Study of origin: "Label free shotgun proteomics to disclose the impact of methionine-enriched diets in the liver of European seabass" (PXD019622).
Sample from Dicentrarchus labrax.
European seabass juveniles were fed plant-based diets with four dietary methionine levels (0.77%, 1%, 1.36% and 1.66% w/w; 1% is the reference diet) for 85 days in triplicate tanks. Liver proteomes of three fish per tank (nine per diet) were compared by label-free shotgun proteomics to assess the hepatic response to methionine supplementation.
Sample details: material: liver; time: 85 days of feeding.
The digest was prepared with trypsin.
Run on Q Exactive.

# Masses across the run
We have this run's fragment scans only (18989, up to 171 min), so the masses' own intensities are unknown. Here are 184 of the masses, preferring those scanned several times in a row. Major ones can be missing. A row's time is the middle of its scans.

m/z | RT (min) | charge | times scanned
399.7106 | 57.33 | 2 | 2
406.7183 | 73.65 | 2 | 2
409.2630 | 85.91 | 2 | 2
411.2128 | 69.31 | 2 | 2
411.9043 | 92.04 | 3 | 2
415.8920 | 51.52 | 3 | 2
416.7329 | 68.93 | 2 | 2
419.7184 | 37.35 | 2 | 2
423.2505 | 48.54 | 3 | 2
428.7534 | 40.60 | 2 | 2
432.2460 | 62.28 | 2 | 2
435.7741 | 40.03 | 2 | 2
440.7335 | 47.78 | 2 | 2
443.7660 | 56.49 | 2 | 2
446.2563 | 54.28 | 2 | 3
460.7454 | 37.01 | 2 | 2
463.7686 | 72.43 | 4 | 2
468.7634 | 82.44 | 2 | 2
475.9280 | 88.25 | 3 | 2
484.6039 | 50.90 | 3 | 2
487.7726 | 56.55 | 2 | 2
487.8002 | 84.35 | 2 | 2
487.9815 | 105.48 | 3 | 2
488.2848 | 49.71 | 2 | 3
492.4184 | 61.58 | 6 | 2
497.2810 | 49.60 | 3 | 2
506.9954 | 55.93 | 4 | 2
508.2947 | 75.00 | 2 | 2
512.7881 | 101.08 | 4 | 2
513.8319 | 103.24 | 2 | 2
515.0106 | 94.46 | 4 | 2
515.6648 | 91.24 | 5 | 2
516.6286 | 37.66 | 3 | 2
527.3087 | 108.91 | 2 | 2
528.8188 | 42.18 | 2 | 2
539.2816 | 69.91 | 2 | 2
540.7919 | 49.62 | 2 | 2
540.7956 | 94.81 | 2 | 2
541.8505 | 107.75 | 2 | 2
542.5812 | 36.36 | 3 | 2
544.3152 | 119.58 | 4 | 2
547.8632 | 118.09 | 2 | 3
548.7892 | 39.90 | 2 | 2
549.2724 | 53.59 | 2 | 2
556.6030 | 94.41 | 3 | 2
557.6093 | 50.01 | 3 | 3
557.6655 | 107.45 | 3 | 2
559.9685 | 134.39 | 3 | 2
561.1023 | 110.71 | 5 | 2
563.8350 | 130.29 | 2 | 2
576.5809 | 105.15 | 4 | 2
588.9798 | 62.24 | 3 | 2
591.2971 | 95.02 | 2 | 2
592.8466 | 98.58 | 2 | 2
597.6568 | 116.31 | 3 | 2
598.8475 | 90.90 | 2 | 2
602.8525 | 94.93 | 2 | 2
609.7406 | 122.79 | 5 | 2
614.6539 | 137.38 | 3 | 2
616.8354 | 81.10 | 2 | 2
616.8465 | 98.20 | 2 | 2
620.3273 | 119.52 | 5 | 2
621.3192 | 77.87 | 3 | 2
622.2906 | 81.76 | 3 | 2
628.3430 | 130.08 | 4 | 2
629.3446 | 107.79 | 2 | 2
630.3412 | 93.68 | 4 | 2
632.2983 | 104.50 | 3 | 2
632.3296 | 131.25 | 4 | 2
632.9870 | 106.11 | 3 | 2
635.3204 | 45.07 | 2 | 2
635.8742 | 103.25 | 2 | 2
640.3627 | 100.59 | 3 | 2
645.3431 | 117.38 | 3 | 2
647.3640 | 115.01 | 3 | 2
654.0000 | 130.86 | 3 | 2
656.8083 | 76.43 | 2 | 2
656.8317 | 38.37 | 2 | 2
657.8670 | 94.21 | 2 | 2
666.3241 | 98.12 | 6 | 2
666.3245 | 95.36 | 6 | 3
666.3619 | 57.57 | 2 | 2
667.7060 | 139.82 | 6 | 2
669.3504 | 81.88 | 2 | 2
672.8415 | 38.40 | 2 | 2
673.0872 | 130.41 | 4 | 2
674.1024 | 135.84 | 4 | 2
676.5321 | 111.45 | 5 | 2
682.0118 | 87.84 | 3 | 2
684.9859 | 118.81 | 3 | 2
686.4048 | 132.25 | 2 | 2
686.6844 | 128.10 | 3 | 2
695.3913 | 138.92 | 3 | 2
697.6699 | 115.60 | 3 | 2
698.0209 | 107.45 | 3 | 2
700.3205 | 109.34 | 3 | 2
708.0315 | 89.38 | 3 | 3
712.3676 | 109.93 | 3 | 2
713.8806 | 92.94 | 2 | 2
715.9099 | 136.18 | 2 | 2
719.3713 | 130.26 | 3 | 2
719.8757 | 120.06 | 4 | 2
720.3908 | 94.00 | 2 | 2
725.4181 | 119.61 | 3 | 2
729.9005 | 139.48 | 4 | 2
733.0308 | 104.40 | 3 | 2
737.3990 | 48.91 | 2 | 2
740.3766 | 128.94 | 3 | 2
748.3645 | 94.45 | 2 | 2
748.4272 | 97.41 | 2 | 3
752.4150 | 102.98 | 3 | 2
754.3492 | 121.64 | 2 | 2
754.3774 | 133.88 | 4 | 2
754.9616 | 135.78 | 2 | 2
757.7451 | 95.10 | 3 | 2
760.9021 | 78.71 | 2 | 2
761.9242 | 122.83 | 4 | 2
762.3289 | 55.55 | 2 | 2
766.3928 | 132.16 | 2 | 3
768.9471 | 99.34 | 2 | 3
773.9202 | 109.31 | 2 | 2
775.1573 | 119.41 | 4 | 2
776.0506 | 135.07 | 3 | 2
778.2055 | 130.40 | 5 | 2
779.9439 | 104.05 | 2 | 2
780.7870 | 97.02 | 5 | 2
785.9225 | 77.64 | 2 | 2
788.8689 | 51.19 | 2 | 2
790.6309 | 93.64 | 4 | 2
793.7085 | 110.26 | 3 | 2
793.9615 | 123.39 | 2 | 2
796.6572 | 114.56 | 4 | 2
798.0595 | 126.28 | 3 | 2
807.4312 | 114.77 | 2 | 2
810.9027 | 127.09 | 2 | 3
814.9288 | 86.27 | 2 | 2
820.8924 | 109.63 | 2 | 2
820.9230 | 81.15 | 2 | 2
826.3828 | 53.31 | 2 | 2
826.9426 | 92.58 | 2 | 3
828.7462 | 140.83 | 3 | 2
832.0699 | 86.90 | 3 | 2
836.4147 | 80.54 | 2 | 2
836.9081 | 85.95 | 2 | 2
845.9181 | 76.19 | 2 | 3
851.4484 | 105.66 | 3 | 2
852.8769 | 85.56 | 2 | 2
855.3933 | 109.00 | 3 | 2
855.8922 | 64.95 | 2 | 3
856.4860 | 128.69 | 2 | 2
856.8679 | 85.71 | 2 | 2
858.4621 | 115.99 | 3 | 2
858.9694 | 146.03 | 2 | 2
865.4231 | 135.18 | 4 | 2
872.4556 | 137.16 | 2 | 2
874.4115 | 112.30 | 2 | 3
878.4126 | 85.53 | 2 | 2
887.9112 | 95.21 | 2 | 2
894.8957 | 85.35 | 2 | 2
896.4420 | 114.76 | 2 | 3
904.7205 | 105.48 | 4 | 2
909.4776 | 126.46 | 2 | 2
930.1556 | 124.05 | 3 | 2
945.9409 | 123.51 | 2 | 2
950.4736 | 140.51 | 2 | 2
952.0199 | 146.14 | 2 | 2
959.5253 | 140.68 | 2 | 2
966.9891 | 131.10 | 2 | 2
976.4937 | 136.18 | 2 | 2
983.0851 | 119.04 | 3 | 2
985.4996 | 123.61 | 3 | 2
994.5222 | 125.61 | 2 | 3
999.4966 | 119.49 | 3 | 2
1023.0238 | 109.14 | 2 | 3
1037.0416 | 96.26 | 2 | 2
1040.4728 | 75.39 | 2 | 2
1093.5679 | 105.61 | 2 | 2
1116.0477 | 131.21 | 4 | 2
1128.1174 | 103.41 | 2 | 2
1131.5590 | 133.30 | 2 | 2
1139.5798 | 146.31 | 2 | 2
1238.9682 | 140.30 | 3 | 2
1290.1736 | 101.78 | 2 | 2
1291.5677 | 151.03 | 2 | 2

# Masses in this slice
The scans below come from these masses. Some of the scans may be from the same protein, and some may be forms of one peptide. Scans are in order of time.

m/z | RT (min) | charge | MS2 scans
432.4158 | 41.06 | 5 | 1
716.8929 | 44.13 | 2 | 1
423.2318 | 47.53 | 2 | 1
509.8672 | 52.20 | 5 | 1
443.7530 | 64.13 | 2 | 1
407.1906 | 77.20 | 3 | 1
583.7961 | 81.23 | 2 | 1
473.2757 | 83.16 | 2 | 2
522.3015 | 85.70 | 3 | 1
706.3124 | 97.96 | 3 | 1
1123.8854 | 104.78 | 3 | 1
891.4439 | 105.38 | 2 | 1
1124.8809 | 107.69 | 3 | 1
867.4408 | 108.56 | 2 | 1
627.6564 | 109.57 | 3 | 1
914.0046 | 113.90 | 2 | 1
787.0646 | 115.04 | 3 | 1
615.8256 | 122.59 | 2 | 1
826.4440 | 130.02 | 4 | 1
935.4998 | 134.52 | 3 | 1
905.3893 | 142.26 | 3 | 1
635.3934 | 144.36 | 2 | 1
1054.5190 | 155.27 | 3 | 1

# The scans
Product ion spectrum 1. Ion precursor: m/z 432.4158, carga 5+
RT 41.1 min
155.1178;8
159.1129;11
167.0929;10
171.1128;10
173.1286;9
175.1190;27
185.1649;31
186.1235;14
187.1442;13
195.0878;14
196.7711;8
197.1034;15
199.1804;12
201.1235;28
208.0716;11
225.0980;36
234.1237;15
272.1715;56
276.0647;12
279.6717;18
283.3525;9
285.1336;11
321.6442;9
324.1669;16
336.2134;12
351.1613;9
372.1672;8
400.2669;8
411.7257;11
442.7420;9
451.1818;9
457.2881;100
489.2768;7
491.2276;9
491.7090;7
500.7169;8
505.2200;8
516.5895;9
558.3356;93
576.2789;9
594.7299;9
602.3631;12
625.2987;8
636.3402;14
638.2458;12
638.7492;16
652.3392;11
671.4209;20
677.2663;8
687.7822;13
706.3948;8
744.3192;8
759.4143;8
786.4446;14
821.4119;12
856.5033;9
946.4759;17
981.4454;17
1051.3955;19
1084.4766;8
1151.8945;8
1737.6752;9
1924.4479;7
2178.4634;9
Matched peaks: 167.09 = GH-CO internal, 175.12 = y1, 185.16 = a2, 186.12 = GK internal, 195.09 = GH internal, 197.10 = SH-CO internal, 225.10 = SH internal, 272.17 = y2, 276.06 = C(+57.02)D internal, 279.67 = y5++, 285.13 = HF internal, 324.17 = VSH internal, 336.21 = y6++, 372.17 = SHF internal, 400.27 = y3, 457.29 = y4, 505.22 = HFYG internal, 558.34 = y5, 671.42 = y6, 744.32 = b13++, 786.44 = y7, 946.48 = y8
Assignment: LVSHFYGHGDVC(+57.02)DLTGKPR - 90%

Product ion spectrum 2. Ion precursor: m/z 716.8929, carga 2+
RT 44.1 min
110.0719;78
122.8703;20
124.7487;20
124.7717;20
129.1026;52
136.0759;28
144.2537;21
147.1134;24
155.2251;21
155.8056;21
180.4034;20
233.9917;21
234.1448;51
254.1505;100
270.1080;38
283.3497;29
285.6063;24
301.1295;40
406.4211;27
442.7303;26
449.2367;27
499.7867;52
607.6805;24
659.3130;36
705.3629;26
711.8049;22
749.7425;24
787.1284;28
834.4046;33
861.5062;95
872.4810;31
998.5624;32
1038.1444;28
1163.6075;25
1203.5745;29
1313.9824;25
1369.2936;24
Matched peaks: 110.07 = imm H, 129.10 = y1-H2O, 136.08 = imm Y, 147.11 = y1, 234.14 = y2, 254.15 = b3-H2O, 301.13 = YH internal, 449.24 = y4, 499.79 = y9++, 659.31 = b6, 861.51 = y8, 998.56 = y9
Assignment: ASIYHSVIINTSK - 99%

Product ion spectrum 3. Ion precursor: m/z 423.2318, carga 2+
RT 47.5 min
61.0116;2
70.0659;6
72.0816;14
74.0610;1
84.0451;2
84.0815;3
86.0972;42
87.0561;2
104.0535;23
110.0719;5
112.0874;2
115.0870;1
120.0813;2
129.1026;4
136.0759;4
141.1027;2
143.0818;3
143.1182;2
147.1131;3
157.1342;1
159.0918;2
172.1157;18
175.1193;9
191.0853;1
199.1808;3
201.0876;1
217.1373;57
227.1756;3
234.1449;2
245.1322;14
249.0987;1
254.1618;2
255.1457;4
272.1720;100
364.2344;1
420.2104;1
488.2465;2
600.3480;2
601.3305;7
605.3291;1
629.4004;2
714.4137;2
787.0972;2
Matched peaks: 70.07 = imm P, 74.06 = imm T, 86.10 = imm L/I, 104.05 = imm M, 112.09 = imm R-NH3, 175.12 = y1, 199.18 = LL-CO internal, 217.14 = a2, 227.18 = LL internal, 245.13 = b2, 254.16 = y2-H2O, 255.15 = y2-NH3, 272.17 = y2, 488.25 = y4, 601.33 = y5, 714.41 = y6
Assignment: MLLTDPR - 99%

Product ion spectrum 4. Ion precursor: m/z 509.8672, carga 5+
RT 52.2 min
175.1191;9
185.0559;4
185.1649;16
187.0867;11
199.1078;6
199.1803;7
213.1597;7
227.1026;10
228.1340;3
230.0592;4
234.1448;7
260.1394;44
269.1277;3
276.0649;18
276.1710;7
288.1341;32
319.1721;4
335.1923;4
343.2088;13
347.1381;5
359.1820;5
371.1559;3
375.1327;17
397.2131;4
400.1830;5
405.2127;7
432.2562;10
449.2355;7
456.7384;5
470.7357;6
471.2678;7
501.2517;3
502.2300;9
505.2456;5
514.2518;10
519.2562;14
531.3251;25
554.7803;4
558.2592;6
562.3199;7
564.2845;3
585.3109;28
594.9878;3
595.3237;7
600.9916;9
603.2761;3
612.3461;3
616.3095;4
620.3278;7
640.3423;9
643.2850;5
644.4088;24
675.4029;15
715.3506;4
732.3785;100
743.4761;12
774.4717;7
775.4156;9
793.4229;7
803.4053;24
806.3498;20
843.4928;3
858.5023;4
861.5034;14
Relative to scan 2, this peptide measures about 1112.53 Da heavier. Recurring here: that scan's y2, y4 and y8.
Matched peaks: 234.14 = y2, 276.17 = b2, 335.19 = y3, 405.21 = b3, 449.24 = y4, 502.23 = b4-NH3, 519.26 = b4, 562.32 = y5, 600.99 = y16+++, 616.31 = b5, 675.40 = y6, 774.47 = y7, 843.49 = y8-H2O, 861.50 = y8
Assignment: FKENPEPDRASIYHSVIINTSK - 99%

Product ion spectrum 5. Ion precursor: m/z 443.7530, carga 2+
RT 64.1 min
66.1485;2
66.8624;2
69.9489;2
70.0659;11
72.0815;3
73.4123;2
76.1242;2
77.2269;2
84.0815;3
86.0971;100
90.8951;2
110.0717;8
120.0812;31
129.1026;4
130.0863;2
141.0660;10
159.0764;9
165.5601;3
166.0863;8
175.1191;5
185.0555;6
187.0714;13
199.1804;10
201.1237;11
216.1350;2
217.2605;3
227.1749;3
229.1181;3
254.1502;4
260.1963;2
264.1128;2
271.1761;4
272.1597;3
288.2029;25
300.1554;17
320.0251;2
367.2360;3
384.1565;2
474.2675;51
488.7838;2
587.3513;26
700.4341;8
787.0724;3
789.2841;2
Matched peaks: 86.10 = imm L/I, 159.08 = a2, 175.12 = y1, 187.07 = b2, 199.18 = LI-CO internal, 201.12 = DL-CO internal, 227.17 = LI internal, 229.12 = DL internal, 271.18 = y2-NH3, 272.16 = a3, 288.20 = y2, 300.16 = b3, 474.27 = y4, 587.35 = y5, 700.43 = y6
Assignment: ADLIGEIR - 99%

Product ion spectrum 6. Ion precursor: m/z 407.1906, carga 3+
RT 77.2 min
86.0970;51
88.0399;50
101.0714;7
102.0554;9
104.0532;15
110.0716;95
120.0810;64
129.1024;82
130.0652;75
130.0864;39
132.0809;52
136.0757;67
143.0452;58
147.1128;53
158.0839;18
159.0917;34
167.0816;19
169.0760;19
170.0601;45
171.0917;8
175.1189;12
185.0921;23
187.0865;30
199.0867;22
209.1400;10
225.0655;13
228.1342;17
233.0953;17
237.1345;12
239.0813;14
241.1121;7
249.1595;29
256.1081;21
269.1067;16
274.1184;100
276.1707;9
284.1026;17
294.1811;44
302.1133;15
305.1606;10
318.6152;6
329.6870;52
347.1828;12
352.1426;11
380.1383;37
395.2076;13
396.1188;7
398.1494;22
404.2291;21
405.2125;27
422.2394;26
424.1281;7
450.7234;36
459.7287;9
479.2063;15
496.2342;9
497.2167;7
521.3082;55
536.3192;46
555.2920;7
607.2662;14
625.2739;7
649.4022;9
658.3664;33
Matched peaks: 88.04 = a1, 101.07 = imm Q, 102.06 = imm E, 104.05 = imm M, 110.07 = imm H, 120.08 = imm F, 129.10 = y1-H2O, 130.09 = y1-NH3, 147.11 = y1, 159.09 = imm W, 209.14 = HV-CO internal, 228.13 = VQ internal, 237.13 = HV internal, 241.11 = MH-CO internal, 269.11 = MH internal, 274.12 = a2, 276.17 = y2-H2O, 284.10 = b2-H2O, 294.18 = y2, 302.11 = b2, 329.69 = y5++, 380.14 = EMH-H2O internal, 395.21 = y6++, 398.15 = EMH internal, 404.23 = y3-H2O, 405.21 = y3-NH3, 422.24 = y3, 450.72 = y7-H2O++, 459.73 = y7++, 496.23 = MHVQ internal, 497.22 = EMHV internal, 521.31 = y4, 658.37 = y5
Assignment: DWEMHVQFK - 99%

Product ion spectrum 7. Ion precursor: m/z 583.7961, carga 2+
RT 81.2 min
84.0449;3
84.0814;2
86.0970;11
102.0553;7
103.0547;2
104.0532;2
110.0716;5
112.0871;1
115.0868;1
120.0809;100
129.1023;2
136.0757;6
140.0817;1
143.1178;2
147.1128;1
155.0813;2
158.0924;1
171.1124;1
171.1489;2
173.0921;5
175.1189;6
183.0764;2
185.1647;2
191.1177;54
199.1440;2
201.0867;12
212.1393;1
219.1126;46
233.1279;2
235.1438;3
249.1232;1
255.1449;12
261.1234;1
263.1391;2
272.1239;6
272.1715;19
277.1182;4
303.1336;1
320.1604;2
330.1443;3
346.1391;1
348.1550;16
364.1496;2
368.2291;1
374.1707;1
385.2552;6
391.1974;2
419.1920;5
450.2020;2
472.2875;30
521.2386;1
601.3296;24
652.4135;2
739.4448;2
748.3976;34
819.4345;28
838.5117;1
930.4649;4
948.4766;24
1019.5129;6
Matched peaks: 84.04 = imm E-H2O, 86.10 = imm L/I, 102.06 = imm E, 112.09 = imm R-NH3, 120.08 = imm F, 158.09 = y1-NH3, 173.09 = AE-CO internal, 175.12 = y1, 183.08 = AE-H2O internal, 191.12 = a2, 201.09 = AE internal, 219.11 = b2, 249.12 = FE-CO internal, 255.14 = y2-NH3, 272.12 = AEA internal, 272.17 = y2, 277.12 = FE internal, 320.16 = a3, 330.14 = b3-H2O, 346.14 = FES-H2O internal, 348.16 = b3, 364.15 = FES internal, 368.23 = y3-NH3, 385.26 = y3, 391.20 = a4, 419.19 = b4, 472.29 = y4, 601.33 = y5, 748.40 = y6, 819.43 = y7, 930.46 = y8-H2O, 948.48 = y8, 1019.51 = y9
Assignment: FAEAFESLPR - 99%

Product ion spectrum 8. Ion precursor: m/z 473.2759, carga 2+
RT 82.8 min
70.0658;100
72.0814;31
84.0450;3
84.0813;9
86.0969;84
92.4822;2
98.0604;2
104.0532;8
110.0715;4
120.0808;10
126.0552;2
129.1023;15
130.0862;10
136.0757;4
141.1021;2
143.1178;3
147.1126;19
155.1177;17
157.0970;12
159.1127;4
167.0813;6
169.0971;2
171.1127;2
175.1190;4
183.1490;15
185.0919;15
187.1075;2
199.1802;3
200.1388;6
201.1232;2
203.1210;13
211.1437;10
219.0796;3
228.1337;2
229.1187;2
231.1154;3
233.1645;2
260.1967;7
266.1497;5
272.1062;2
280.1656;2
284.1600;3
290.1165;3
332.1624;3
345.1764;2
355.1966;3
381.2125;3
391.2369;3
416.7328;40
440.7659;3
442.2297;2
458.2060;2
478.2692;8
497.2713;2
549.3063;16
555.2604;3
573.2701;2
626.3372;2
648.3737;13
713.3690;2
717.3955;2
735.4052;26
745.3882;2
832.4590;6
Matched peaks: 70.07 = imm P, 72.08 = imm V, 84.08 = imm K-NH3, 86.10 = imm L/I, 104.05 = imm M, 129.10 = y1-H2O, 130.09 = y1-NH3, 143.12 = VA-CO internal, 147.11 = y1, 157.10 = PS-CO internal, 159.11 = SV-CO internal, 167.08 = PS-H2O internal, 169.10 = SV-H2O internal, 171.11 = VA internal, 183.15 = a2, 185.09 = PS internal, 187.11 = SV internal, 211.14 = b2, 219.08 = SM internal, 260.20 = y2, 266.15 = y5-H2O++, 272.11 = ASM-H2O internal, 280.17 = b3-H2O, 284.16 = PSV internal, 290.12 = ASM internal, 332.16 = SML internal, 345.18 = SVAS internal, 355.20 = PSVA internal, 391.24 = y3, 416.73 = y8++, 442.23 = PSVAS internal, 478.27 = y4, 549.31 = y5, 573.27 = PSVASM internal, 648.37 = y6, 717.40 = y7-H2O, 735.41 = y7, 832.46 = y8
Assignment: LPSVASMLK - 99%

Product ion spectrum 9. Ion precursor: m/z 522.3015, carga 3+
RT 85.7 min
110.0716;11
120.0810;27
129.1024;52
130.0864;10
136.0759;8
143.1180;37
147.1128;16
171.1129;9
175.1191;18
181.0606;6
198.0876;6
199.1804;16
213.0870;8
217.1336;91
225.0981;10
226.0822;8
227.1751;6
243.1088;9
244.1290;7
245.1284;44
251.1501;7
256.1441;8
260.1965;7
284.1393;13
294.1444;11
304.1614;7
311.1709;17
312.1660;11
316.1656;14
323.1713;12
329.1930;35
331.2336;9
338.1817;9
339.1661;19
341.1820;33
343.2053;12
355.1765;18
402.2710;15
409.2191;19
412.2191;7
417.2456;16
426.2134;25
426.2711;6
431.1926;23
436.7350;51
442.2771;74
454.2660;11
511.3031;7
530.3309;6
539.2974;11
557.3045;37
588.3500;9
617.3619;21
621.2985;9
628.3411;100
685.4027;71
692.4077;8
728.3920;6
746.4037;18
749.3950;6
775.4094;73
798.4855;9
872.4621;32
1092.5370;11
Matched peaks: no ion series assigned
Assignment: no confident match

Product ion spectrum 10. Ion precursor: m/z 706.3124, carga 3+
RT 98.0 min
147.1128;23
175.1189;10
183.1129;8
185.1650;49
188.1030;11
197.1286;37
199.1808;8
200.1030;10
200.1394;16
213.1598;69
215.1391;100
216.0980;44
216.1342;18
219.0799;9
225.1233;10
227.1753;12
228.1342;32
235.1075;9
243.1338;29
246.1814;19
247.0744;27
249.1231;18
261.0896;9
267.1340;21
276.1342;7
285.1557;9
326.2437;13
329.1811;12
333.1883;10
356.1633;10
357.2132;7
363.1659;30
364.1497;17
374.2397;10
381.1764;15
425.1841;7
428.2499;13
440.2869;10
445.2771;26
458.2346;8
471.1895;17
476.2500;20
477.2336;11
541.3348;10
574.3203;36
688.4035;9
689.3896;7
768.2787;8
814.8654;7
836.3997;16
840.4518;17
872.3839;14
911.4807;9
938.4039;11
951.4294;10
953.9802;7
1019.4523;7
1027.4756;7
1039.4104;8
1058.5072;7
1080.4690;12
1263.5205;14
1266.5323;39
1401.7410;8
Matched peaks: 147.11 = y1, 215.14 = a2, 225.12 = b2-H2O, 243.13 = b2, 246.18 = y2, 356.16 = b3-H2O, 357.21 = y3-NH3, 374.24 = y3, 428.25 = y4-NH3, 445.28 = y4, 471.19 = b4-H2O, 574.32 = y5, 814.87 = y14++, 836.40 = y7, 872.38 = y15++, 951.43 = y8, 1019.45 = b9-H2O, 1080.47 = y9, 1263.52 = b11-H2O, 1266.53 = y11
Assignment: ELMDFSKGEEDMMEAQVK - 99%

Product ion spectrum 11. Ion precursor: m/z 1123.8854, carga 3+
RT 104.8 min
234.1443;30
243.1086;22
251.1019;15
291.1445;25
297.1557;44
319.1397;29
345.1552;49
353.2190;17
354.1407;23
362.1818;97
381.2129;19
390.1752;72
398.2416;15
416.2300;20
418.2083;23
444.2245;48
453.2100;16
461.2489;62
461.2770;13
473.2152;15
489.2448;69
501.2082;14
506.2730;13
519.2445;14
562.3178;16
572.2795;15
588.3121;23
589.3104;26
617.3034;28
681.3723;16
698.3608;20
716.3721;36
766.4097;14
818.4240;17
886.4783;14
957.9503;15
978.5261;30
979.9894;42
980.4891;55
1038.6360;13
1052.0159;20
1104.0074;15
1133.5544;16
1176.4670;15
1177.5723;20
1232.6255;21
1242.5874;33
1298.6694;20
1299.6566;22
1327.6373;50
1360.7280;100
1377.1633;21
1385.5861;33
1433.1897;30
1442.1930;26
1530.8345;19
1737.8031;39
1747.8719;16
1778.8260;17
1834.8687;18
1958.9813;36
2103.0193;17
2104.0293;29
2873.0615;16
Matched peaks: 234.14 = y2, 243.11 = b4, 251.10 = SY internal, 319.14 = GGGF internal, 362.18 = a5, 390.18 = b5, 398.24 = QVGI internal, 461.25 = a6, 461.28 = y4, 489.24 = b6, 562.32 = y5, 589.31 = a7, 617.30 = b7, 698.36 = b8-H2O, 716.37 = b8, 886.48 = b10, 978.53 = y9, 979.99 = y18++, 980.49 = y18++ iso1, 1052.02 = y20++, 1133.55 = y21++, 1242.59 = y23++, 1327.64 = y25++, 1360.73 = y12, 1377.16 = y26++, 1530.83 = y14, 1747.87 = y16, 1958.98 = y18, 2103.02 = y20, 2104.03 = y20 iso1
Assignment: AGGGFVQVGIMSYGSPNGC(+57.02)GLPERPGVYTQVSK - 99%

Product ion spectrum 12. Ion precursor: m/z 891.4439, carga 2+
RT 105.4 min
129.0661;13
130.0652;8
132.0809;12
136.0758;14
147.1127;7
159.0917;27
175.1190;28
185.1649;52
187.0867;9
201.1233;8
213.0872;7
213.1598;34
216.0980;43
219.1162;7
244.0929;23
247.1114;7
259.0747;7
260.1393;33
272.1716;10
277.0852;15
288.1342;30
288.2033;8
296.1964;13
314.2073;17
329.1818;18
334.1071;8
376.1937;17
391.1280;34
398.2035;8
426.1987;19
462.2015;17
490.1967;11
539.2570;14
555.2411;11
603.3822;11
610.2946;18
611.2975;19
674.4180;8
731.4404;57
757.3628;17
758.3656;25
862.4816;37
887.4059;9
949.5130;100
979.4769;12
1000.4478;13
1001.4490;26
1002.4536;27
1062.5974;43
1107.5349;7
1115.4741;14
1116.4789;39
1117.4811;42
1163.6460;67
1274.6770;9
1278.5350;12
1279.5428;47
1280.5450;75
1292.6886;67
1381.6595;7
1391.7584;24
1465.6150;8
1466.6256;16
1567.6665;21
Matched peaks: 147.11 = y1, 216.10 = b2, 329.18 = b3, 979.48 = y9, 1000.45 = b9-NH3, 1001.45 = b9-NH3 iso1, 1002.45 = b9-NH3 iso2, 1107.53 = y10
Assignment: SQLAC(+57.02)IQTDSVADMLK at M+2 - 25%; PQYDGGSKVNGYIVER - 10%

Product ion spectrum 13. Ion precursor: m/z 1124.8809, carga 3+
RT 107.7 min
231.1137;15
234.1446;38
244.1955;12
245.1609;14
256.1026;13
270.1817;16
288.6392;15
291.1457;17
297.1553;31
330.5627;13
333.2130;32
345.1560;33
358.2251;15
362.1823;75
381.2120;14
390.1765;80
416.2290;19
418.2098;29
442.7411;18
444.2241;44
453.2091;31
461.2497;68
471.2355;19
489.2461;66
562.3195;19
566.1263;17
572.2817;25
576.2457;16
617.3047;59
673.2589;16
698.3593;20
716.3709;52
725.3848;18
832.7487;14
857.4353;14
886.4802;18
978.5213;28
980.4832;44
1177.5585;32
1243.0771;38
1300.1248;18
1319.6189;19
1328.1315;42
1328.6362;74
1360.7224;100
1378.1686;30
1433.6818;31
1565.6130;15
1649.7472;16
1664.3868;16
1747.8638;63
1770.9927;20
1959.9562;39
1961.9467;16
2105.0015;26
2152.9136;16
Matched peaks: 234.14 = y2, 270.18 = VGI internal, 333.21 = y3, 362.18 = a5, 390.18 = b5, 461.25 = a6, 471.24 = b6-H2O, 489.25 = b6, 562.32 = y5, 617.30 = b7, 698.36 = b8-H2O, 716.37 = b8, 725.38 = y6, 886.48 = b10, 978.52 = y9, 980.48 = y18++, 1177.56 = y22++, 1243.08 = y23++, 1319.62 = y25-NH3++, 1328.13 = y25++, 1328.64 = y25++ iso1, 1360.72 = y12, 1959.96 = y18
Assignment: AGGGFVQVGIMSYGSPN(+0.98)GC(+57.02)GLPERPGVYTQVSK at M+2 - 90%

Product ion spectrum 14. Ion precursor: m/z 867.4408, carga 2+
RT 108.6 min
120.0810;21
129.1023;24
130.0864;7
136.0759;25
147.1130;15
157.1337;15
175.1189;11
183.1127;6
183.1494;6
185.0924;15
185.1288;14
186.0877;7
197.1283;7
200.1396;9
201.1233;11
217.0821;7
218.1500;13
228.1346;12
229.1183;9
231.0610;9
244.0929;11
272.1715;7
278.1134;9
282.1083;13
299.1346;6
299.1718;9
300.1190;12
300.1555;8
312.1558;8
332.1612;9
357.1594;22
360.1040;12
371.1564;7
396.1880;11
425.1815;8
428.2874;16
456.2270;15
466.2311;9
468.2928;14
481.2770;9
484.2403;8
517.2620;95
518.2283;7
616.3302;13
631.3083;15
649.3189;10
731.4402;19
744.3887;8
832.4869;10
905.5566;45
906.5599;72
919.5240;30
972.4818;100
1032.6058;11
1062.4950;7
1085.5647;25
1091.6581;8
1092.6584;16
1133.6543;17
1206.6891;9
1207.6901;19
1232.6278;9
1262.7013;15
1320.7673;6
Matched peaks: 120.08 = imm F, 129.10 = y1-H2O, 130.09 = y1-NH3, 147.11 = y1, 157.13 = a2, 185.13 = b2, 200.14 = y2-H2O, 201.12 = y2-NH3, 218.15 = y2, 282.11 = PSD-H2O internal, 300.12 = PSD internal, 300.16 = b3, 357.16 = PMQ internal, 371.16 = PSDA internal, 456.23 = PMQV internal, 484.24 = b5-H2O, 517.26 = y5, 616.33 = y6, 631.31 = b6-H2O, 649.32 = b6, 744.39 = y7, 972.48 = y9, 1085.56 = y10, 1232.63 = y11
Assignment: ALDTTFIPMQVPSDAK - 99%

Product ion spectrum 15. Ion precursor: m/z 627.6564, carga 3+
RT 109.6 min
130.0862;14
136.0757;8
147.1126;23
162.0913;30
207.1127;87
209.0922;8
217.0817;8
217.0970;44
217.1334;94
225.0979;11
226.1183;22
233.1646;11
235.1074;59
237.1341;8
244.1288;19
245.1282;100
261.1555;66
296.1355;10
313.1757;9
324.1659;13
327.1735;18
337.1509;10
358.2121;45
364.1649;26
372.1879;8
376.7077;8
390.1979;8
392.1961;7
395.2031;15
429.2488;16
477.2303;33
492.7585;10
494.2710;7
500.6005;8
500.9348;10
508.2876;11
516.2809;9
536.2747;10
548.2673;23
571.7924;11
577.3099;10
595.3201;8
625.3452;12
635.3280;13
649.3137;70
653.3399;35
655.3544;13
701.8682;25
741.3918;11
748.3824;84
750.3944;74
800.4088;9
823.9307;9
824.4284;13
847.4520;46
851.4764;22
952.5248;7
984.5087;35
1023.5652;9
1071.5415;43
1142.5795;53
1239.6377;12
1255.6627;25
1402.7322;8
Matched peaks: 130.09 = y1-NH3, 147.11 = y1, 207.11 = a2, 217.08 = SE internal, 217.10 = b2-H2O, 217.13 = FP-CO internal, 225.10 = SH internal, 235.11 = b2, 237.13 = HV internal, 244.13 = y2-NH3, 245.13 = FP internal, 261.16 = y2, 296.14 = ASH internal, 324.17 = SHV internal, 358.21 = PFL internal, 364.16 = b3-H2O, 372.19 = y3-H2O, 390.20 = y3, 392.20 = FPF internal, 395.20 = ASHV internal, 429.25 = PFLA internal, 477.23 = y4, 492.76 = y9++, 500.60 = y14+++, 500.93 = y14+++ iso1, 516.28 = PFLAS internal, 536.27 = y10++, 548.27 = y5, 571.79 = y11++, 649.31 = y6, 653.34 = PFLASH internal, 701.87 = y13++, 741.39 = y14-H2O++, 748.38 = y7, 750.39 = y14++, 823.93 = y15++, 824.43 = y15++ iso1, 847.45 = y8, 984.51 = y9, 1071.54 = y10, 1142.58 = y11, 1255.66 = y12, 1402.73 = y13
Assignment: FSFPFLASHVVTASENK - 99%

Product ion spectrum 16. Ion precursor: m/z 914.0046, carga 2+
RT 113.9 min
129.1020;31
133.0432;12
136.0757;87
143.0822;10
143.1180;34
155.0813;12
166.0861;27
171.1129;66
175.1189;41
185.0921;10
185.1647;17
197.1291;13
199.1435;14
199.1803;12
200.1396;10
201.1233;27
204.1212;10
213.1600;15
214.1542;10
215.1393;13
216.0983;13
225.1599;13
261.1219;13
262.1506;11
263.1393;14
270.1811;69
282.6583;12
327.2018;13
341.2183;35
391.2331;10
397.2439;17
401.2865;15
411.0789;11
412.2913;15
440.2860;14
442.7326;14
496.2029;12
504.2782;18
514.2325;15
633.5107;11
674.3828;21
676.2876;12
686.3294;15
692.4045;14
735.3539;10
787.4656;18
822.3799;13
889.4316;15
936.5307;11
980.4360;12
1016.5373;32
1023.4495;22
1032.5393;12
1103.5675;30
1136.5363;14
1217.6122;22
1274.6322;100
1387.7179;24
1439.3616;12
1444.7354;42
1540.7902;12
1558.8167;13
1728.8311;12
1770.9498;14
Matched peaks: 143.12 = a2, 171.11 = b2, 175.12 = y1, 185.16 = VI-CO internal, 199.14 = VV internal, 201.12 = LS internal, 213.16 = VI internal, 262.15 = y2, 270.18 = b3, 341.22 = IGIG internal, 412.29 = a5, 440.29 = b5, 504.28 = y4, 674.38 = y6, 787.47 = y7, 1016.54 = y10, 1103.57 = y11, 1217.61 = y12, 1274.63 = y13, 1387.72 = y14, 1444.74 = y15, 1540.79 = y16-NH3
Assignment: AVVIGIGNSGGDIAVELSR - 99%

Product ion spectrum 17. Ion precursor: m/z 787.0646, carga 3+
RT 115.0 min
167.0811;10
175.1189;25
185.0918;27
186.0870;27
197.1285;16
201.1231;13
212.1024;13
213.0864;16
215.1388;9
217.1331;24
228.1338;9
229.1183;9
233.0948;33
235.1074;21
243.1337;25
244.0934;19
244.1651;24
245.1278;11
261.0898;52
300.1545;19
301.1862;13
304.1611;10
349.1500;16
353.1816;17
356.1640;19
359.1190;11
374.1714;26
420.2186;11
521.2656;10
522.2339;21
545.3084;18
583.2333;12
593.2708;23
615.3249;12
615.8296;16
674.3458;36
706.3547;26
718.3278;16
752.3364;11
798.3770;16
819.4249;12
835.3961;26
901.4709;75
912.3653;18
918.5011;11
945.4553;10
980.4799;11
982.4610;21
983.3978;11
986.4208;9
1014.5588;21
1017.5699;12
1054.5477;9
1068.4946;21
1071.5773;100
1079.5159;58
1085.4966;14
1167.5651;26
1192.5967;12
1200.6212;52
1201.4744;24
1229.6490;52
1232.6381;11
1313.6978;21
Matched peaks: 186.09 = b2, 349.15 = b3, 374.17 = PFE internal, 522.23 = y4, 593.27 = y5, 706.35 = y6, 835.40 = y7, 982.46 = y8, 1068.49 = b9, 1079.52 = y9, 1167.57 = b10, 1192.60 = y10
Assignment: ANYIEADKYVLPFELAC(+57.02)QSK - 90%
Probable second peptide in the scan: SALDSLPSSAMVSMAC(+57.02)C(+57.02)ATGSTR [z=3] - 175.12 = y1, 420.22 = y4, 521.27 = y5, 752.34 = y7, 912.37 = y8, 983.40 = y9, 1201.47 = y11

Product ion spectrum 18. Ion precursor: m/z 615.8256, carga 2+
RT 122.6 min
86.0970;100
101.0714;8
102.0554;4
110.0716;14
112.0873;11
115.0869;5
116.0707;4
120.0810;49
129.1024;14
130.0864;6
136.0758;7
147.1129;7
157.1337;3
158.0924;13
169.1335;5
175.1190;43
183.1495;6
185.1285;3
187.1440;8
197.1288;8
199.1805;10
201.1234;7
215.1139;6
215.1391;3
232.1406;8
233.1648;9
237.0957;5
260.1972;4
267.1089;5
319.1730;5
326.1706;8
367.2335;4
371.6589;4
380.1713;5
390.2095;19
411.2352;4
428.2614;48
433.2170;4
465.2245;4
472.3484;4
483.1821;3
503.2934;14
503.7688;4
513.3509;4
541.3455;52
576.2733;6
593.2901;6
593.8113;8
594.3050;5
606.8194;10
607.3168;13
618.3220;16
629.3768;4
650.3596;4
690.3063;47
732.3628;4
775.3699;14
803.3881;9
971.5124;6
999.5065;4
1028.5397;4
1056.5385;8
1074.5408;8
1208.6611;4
Matched peaks: 86.10 = imm L/I, 101.07 = a1, 112.09 = imm R-NH3, 158.09 = y1-NH3, 175.12 = y1, 215.11 = y2-NH3, 232.14 = y2, 606.82 = prec-H2O++, 607.32 = prec-NH3++, 732.36 = y7, 803.39 = y8, 971.51 = a10, 999.51 = b10, 1028.54 = a11, 1056.54 = b11
Assignment: QISVAAQDSVGR - 45%

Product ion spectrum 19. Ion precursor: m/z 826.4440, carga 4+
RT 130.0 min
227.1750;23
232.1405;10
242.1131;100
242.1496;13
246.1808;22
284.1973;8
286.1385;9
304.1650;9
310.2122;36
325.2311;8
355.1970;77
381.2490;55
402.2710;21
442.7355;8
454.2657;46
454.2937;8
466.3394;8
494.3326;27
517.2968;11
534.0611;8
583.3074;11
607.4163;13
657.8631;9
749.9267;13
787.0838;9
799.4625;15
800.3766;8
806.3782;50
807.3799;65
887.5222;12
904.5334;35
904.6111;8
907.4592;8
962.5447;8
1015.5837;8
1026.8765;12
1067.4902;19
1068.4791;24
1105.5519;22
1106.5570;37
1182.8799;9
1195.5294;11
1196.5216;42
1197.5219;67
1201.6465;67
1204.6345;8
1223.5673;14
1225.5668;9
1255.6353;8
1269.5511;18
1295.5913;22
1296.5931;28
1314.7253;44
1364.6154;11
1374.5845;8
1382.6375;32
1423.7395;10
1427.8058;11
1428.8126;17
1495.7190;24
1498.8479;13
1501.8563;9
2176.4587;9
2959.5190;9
Matched peaks: 227.18 = b2, 246.18 = y2, 284.20 = LVA internal, 310.21 = PLV internal, 355.20 = SGIP internal, 381.25 = GIPL internal, 402.27 = y4, 494.33 = PLVAI internal, 517.30 = y5, 607.42 = PLVAIL internal, 657.86 = y12++, 749.93 = y14++, 799.46 = y15++, 887.52 = y8, 904.53 = y17++, 1015.58 = y9, 1201.65 = y11, 1314.73 = y12, 1364.62 = b12-H2O, 1382.64 = b12, 1427.81 = y13, 1428.81 = y13 iso1, 1495.72 = b13, 1498.85 = y14
Assignment: LLSQLQHC(+57.02)EESGIPLVAILGEQELKDGVVK - 90%

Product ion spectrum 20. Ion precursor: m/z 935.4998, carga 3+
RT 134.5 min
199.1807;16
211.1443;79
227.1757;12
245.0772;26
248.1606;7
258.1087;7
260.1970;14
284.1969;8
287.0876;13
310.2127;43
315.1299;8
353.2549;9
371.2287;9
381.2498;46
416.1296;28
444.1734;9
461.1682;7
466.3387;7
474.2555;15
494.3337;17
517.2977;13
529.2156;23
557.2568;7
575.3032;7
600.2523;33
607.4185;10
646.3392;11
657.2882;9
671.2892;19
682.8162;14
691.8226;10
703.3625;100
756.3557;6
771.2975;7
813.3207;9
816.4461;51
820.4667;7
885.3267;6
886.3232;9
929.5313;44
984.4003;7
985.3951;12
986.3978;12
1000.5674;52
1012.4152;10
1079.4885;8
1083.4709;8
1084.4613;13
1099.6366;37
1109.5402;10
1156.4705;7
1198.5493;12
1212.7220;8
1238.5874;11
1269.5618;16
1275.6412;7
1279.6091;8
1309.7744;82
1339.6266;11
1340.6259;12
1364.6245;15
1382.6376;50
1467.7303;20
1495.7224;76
Against scan 19, this peptide measures about 498.27 Da lighter. Shared peaks include scan 19's b2, b12 and b13. Moved by the same mass: scan 19's y11 to 703.36 (y6 here), y12 to 816.45 (y7 here), y13 to 929.53 (y8 here), y14 to 1000.57 (y9 here).
Matched peaks: 199.18 = a2, 211.14 = IP internal, 227.18 = b2, 258.11 = EQ internal, 260.20 = y2, 284.20 = LVA internal, 310.21 = PLV internal, 315.13 = GEQ internal, 371.23 = y3-H2O, 381.25 = GIPL internal, 444.17 = GEQE internal, 494.33 = PLVAI internal, 517.30 = y4, 607.42 = PLVAIL internal, 646.34 = y5, 682.82 = b12-H2O++, 691.82 = b12++, 703.36 = y6, 816.45 = y7, 820.47 = b7, 929.53 = y8, 1000.57 = y9, 1099.64 = y10, 1109.54 = b9, 1212.72 = y11, 1238.59 = b10, 1309.77 = y12, 1364.62 = b12-H2O, 1382.64 = b12, 1467.73 = a13, 1495.72 = b13
Assignment: LLSQLQHC(+57.02)EESGIPLVAILGEQELK - 99%

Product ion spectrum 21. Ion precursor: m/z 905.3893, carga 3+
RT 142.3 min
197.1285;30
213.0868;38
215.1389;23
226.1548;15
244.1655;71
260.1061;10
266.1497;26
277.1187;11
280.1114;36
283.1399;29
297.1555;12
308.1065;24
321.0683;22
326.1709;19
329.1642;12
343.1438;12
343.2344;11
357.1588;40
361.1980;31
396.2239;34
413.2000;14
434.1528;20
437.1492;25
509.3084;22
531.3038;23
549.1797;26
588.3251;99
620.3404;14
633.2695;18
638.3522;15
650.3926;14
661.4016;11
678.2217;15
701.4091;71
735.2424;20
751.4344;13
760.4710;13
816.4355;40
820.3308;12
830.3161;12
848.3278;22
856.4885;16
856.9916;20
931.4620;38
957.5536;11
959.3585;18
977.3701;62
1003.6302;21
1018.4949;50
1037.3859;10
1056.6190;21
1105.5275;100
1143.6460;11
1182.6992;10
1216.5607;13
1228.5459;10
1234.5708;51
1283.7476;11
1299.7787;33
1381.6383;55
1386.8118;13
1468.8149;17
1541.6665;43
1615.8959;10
Matched peaks: 197.13 = PV internal, 260.11 = VC(+57.02) internal, 277.12 = FE internal, 280.11 = C(+57.02)F-CO internal, 308.11 = C(+57.02)F internal, 321.07 = b2, 326.17 = EPV internal, 357.16 = PVC(+57.02) internal, 361.20 = y2, 434.15 = b3, 437.15 = C(+57.02)FE internal, 531.30 = y4, 549.18 = b4, 588.33 = y5, 633.27 = PVC(+57.02)FE internal, 678.22 = b5, 701.41 = y6, 735.24 = b6, 816.44 = y7, 820.33 = a7, 830.32 = b7-H2O, 848.33 = b7, 931.46 = y8, 959.36 = b8-H2O, 977.37 = b8, 1018.49 = y9, 1105.53 = y10, 1216.56 = y11-H2O, 1234.57 = y11, 1381.64 = y12, 1541.67 = y13
Assignment: C(+57.02)C(+57.02)LDEGLEPVC(+57.02)FESSDDIGGLWR - 99%

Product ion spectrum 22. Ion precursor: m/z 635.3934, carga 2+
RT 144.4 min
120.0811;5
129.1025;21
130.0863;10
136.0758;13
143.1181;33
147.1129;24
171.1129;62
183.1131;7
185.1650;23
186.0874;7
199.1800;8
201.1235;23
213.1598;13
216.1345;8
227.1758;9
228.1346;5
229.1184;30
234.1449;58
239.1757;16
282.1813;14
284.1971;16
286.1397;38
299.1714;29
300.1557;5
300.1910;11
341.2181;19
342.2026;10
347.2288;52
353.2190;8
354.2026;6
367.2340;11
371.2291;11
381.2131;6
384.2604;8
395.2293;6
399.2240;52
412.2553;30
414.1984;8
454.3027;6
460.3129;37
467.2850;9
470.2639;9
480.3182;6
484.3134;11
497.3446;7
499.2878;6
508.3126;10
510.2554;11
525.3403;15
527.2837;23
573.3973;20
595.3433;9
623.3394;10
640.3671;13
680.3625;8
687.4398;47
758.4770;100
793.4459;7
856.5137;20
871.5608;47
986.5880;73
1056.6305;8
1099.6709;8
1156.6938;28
Matched peaks: 129.10 = y1-H2O, 130.09 = y1-NH3, 143.12 = a2, 147.11 = y1, 171.11 = b2, 183.11 = LS-H2O internal, 186.09 = AN internal, 199.18 = LL-CO internal, 201.12 = LS internal, 216.13 = y2-H2O, 227.18 = LL internal, 228.13 = NL internal, 229.12 = LD internal, 234.14 = y2, 284.20 = b3, 286.14 = GLD internal, 299.17 = LAN internal, 300.16 = DLA internal, 341.22 = NLL internal, 342.20 = LDL internal, 347.23 = y3, 371.23 = y7-NH3++, 381.21 = b4-H2O, 399.22 = b4, 412.26 = LANL internal, 414.20 = DLAN internal, 454.30 = NLLL internal, 460.31 = y4, 573.40 = y5, 680.36 = b7-NH3, 687.44 = y6, 758.48 = y7, 793.45 = b8-NH3, 871.56 = y8, 986.59 = y9, 1099.67 = y10, 1156.69 = y11
Assignment: LGLDLANLLLSK - 99%

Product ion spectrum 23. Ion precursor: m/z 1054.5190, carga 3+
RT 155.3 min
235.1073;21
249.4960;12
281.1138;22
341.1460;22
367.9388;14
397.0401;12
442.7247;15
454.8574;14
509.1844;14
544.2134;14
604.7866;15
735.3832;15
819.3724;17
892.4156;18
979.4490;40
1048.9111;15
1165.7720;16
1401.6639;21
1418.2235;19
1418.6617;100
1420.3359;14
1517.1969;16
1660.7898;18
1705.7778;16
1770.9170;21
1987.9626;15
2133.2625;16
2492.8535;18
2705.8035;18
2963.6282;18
Matched peaks: 235.11 = a2, 341.15 = PDQ internal, 544.21 = b5-H2O, 819.37 = b8, 892.42 = y7, 979.45 = y8, 1418.66 = y12, 1660.79 = y14
Assignment: DFQGNSVALAQSVLAELPDQVSSFFNSYK - 60%

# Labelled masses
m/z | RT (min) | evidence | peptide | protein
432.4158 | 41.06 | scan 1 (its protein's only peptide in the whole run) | LVSHFYGHGDVC(+57.02)DLTGKPR | erlec1 (rests on one peptide)
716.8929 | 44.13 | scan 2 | ASIYHSVIINTSK | Flavin-containing monooxygenase (A0A8P4GFA4)
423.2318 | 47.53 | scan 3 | MLLTDPR | a variant or close relative of Flavin-containing monooxygenase (A0A8P4GFA4)
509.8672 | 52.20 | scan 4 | FKENPEPDRASIYHSVIINTSK | Flavin-containing monooxygenase (A0A8P4GFA4)
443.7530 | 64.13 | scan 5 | ADLIGEIR | hars
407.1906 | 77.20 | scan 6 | DWEMHVQFK | lman2
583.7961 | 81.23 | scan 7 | FAEAFESLPR | cct8
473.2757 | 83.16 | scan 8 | LPSVASMLK | Flavin-containing monooxygenase (A0A8P4GFA4)
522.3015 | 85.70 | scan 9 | no label | -
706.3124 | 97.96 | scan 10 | ELMDFSKGEEDMMEAQVK | cct8
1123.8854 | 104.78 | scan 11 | AGGGFVQVGIMSYGSPNGC(+57.02)GLPERPGVYTQVSK | Peptidase S1 domain-containing protein (A0A8P4PWG6)
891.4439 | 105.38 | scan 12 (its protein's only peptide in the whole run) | SQLAC(+57.02)IQTDSVADMLK at M+2 (only a guess) | Porphobilinogen deaminase (A0A8C4DY75), if the peptide is right (rests on one peptide)
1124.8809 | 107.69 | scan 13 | AGGGFVQVGIMSYGSPN(+0.98)GC(+57.02)GLPERPGVYTQVSK at M+2 | Peptidase S1 domain-containing protein (A0A8P4PWG6)
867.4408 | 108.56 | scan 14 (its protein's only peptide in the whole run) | ALDTTFIPMQVPSDAK | Ependymin (A0A8C4GFG1) (rests on one peptide)
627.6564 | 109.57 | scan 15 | FSFPFLASHVVTASENK | Flavin-containing monooxygenase (A0A8P4GFA4)
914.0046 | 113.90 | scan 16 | AVVIGIGNSGGDIAVELSR | Flavin-containing monooxygenase (A0A8P4GFA4)
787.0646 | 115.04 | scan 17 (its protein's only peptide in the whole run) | ANYIEADKYVLPFELAC(+57.02)QSK | arfgef2 (rests on one peptide)
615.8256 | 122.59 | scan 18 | QISVAAQDSVGR (only a guess) | a variant or close relative of Delta-1-pyrroline-5-carboxylate synthase (A0A8C4I922), if the peptide is right
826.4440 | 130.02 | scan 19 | LLSQLQHC(+57.02)EESGIPLVAILGEQELKDGVVK | hars
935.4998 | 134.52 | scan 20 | LLSQLQHC(+57.02)EESGIPLVAILGEQELK | hars
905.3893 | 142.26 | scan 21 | C(+57.02)C(+57.02)LDEGLEPVC(+57.02)FESSDDIGGLWR | Flavin-containing monooxygenase (A0A8P4GFA4)
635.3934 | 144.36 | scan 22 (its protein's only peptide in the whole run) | LGLDLANLLLSK | Porphobilinogen deaminase (A0A8C4DY75) (rests on one peptide)
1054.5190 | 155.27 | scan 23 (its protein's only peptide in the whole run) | DFQGNSVALAQSVLAELPDQVSSFFNSYK (uncertain) | Copine-3 (A0A8C4HIB6), if the peptide is right (rests on one peptide)

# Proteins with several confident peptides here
- Scans 2, 3, 4, 8, 15, 16 and 21: 7 peptides of Flavin-containing monooxygenase (LOC127350435, A0A8P4GFA4) or of its close relatives.
- Scans 5, 19 and 20: 3 peptides of histidine--tRNA ligase (hars, A0A8C4DQZ0). These scans cover residues 458-487 and 502-509 of its 515 residues.
- Scans 7 and 10: 2 peptides of T-complex protein 1 subunit theta (cct8, A0A8C4F819). These scans cover residues 310-327 and 487-496 of its 592 residues.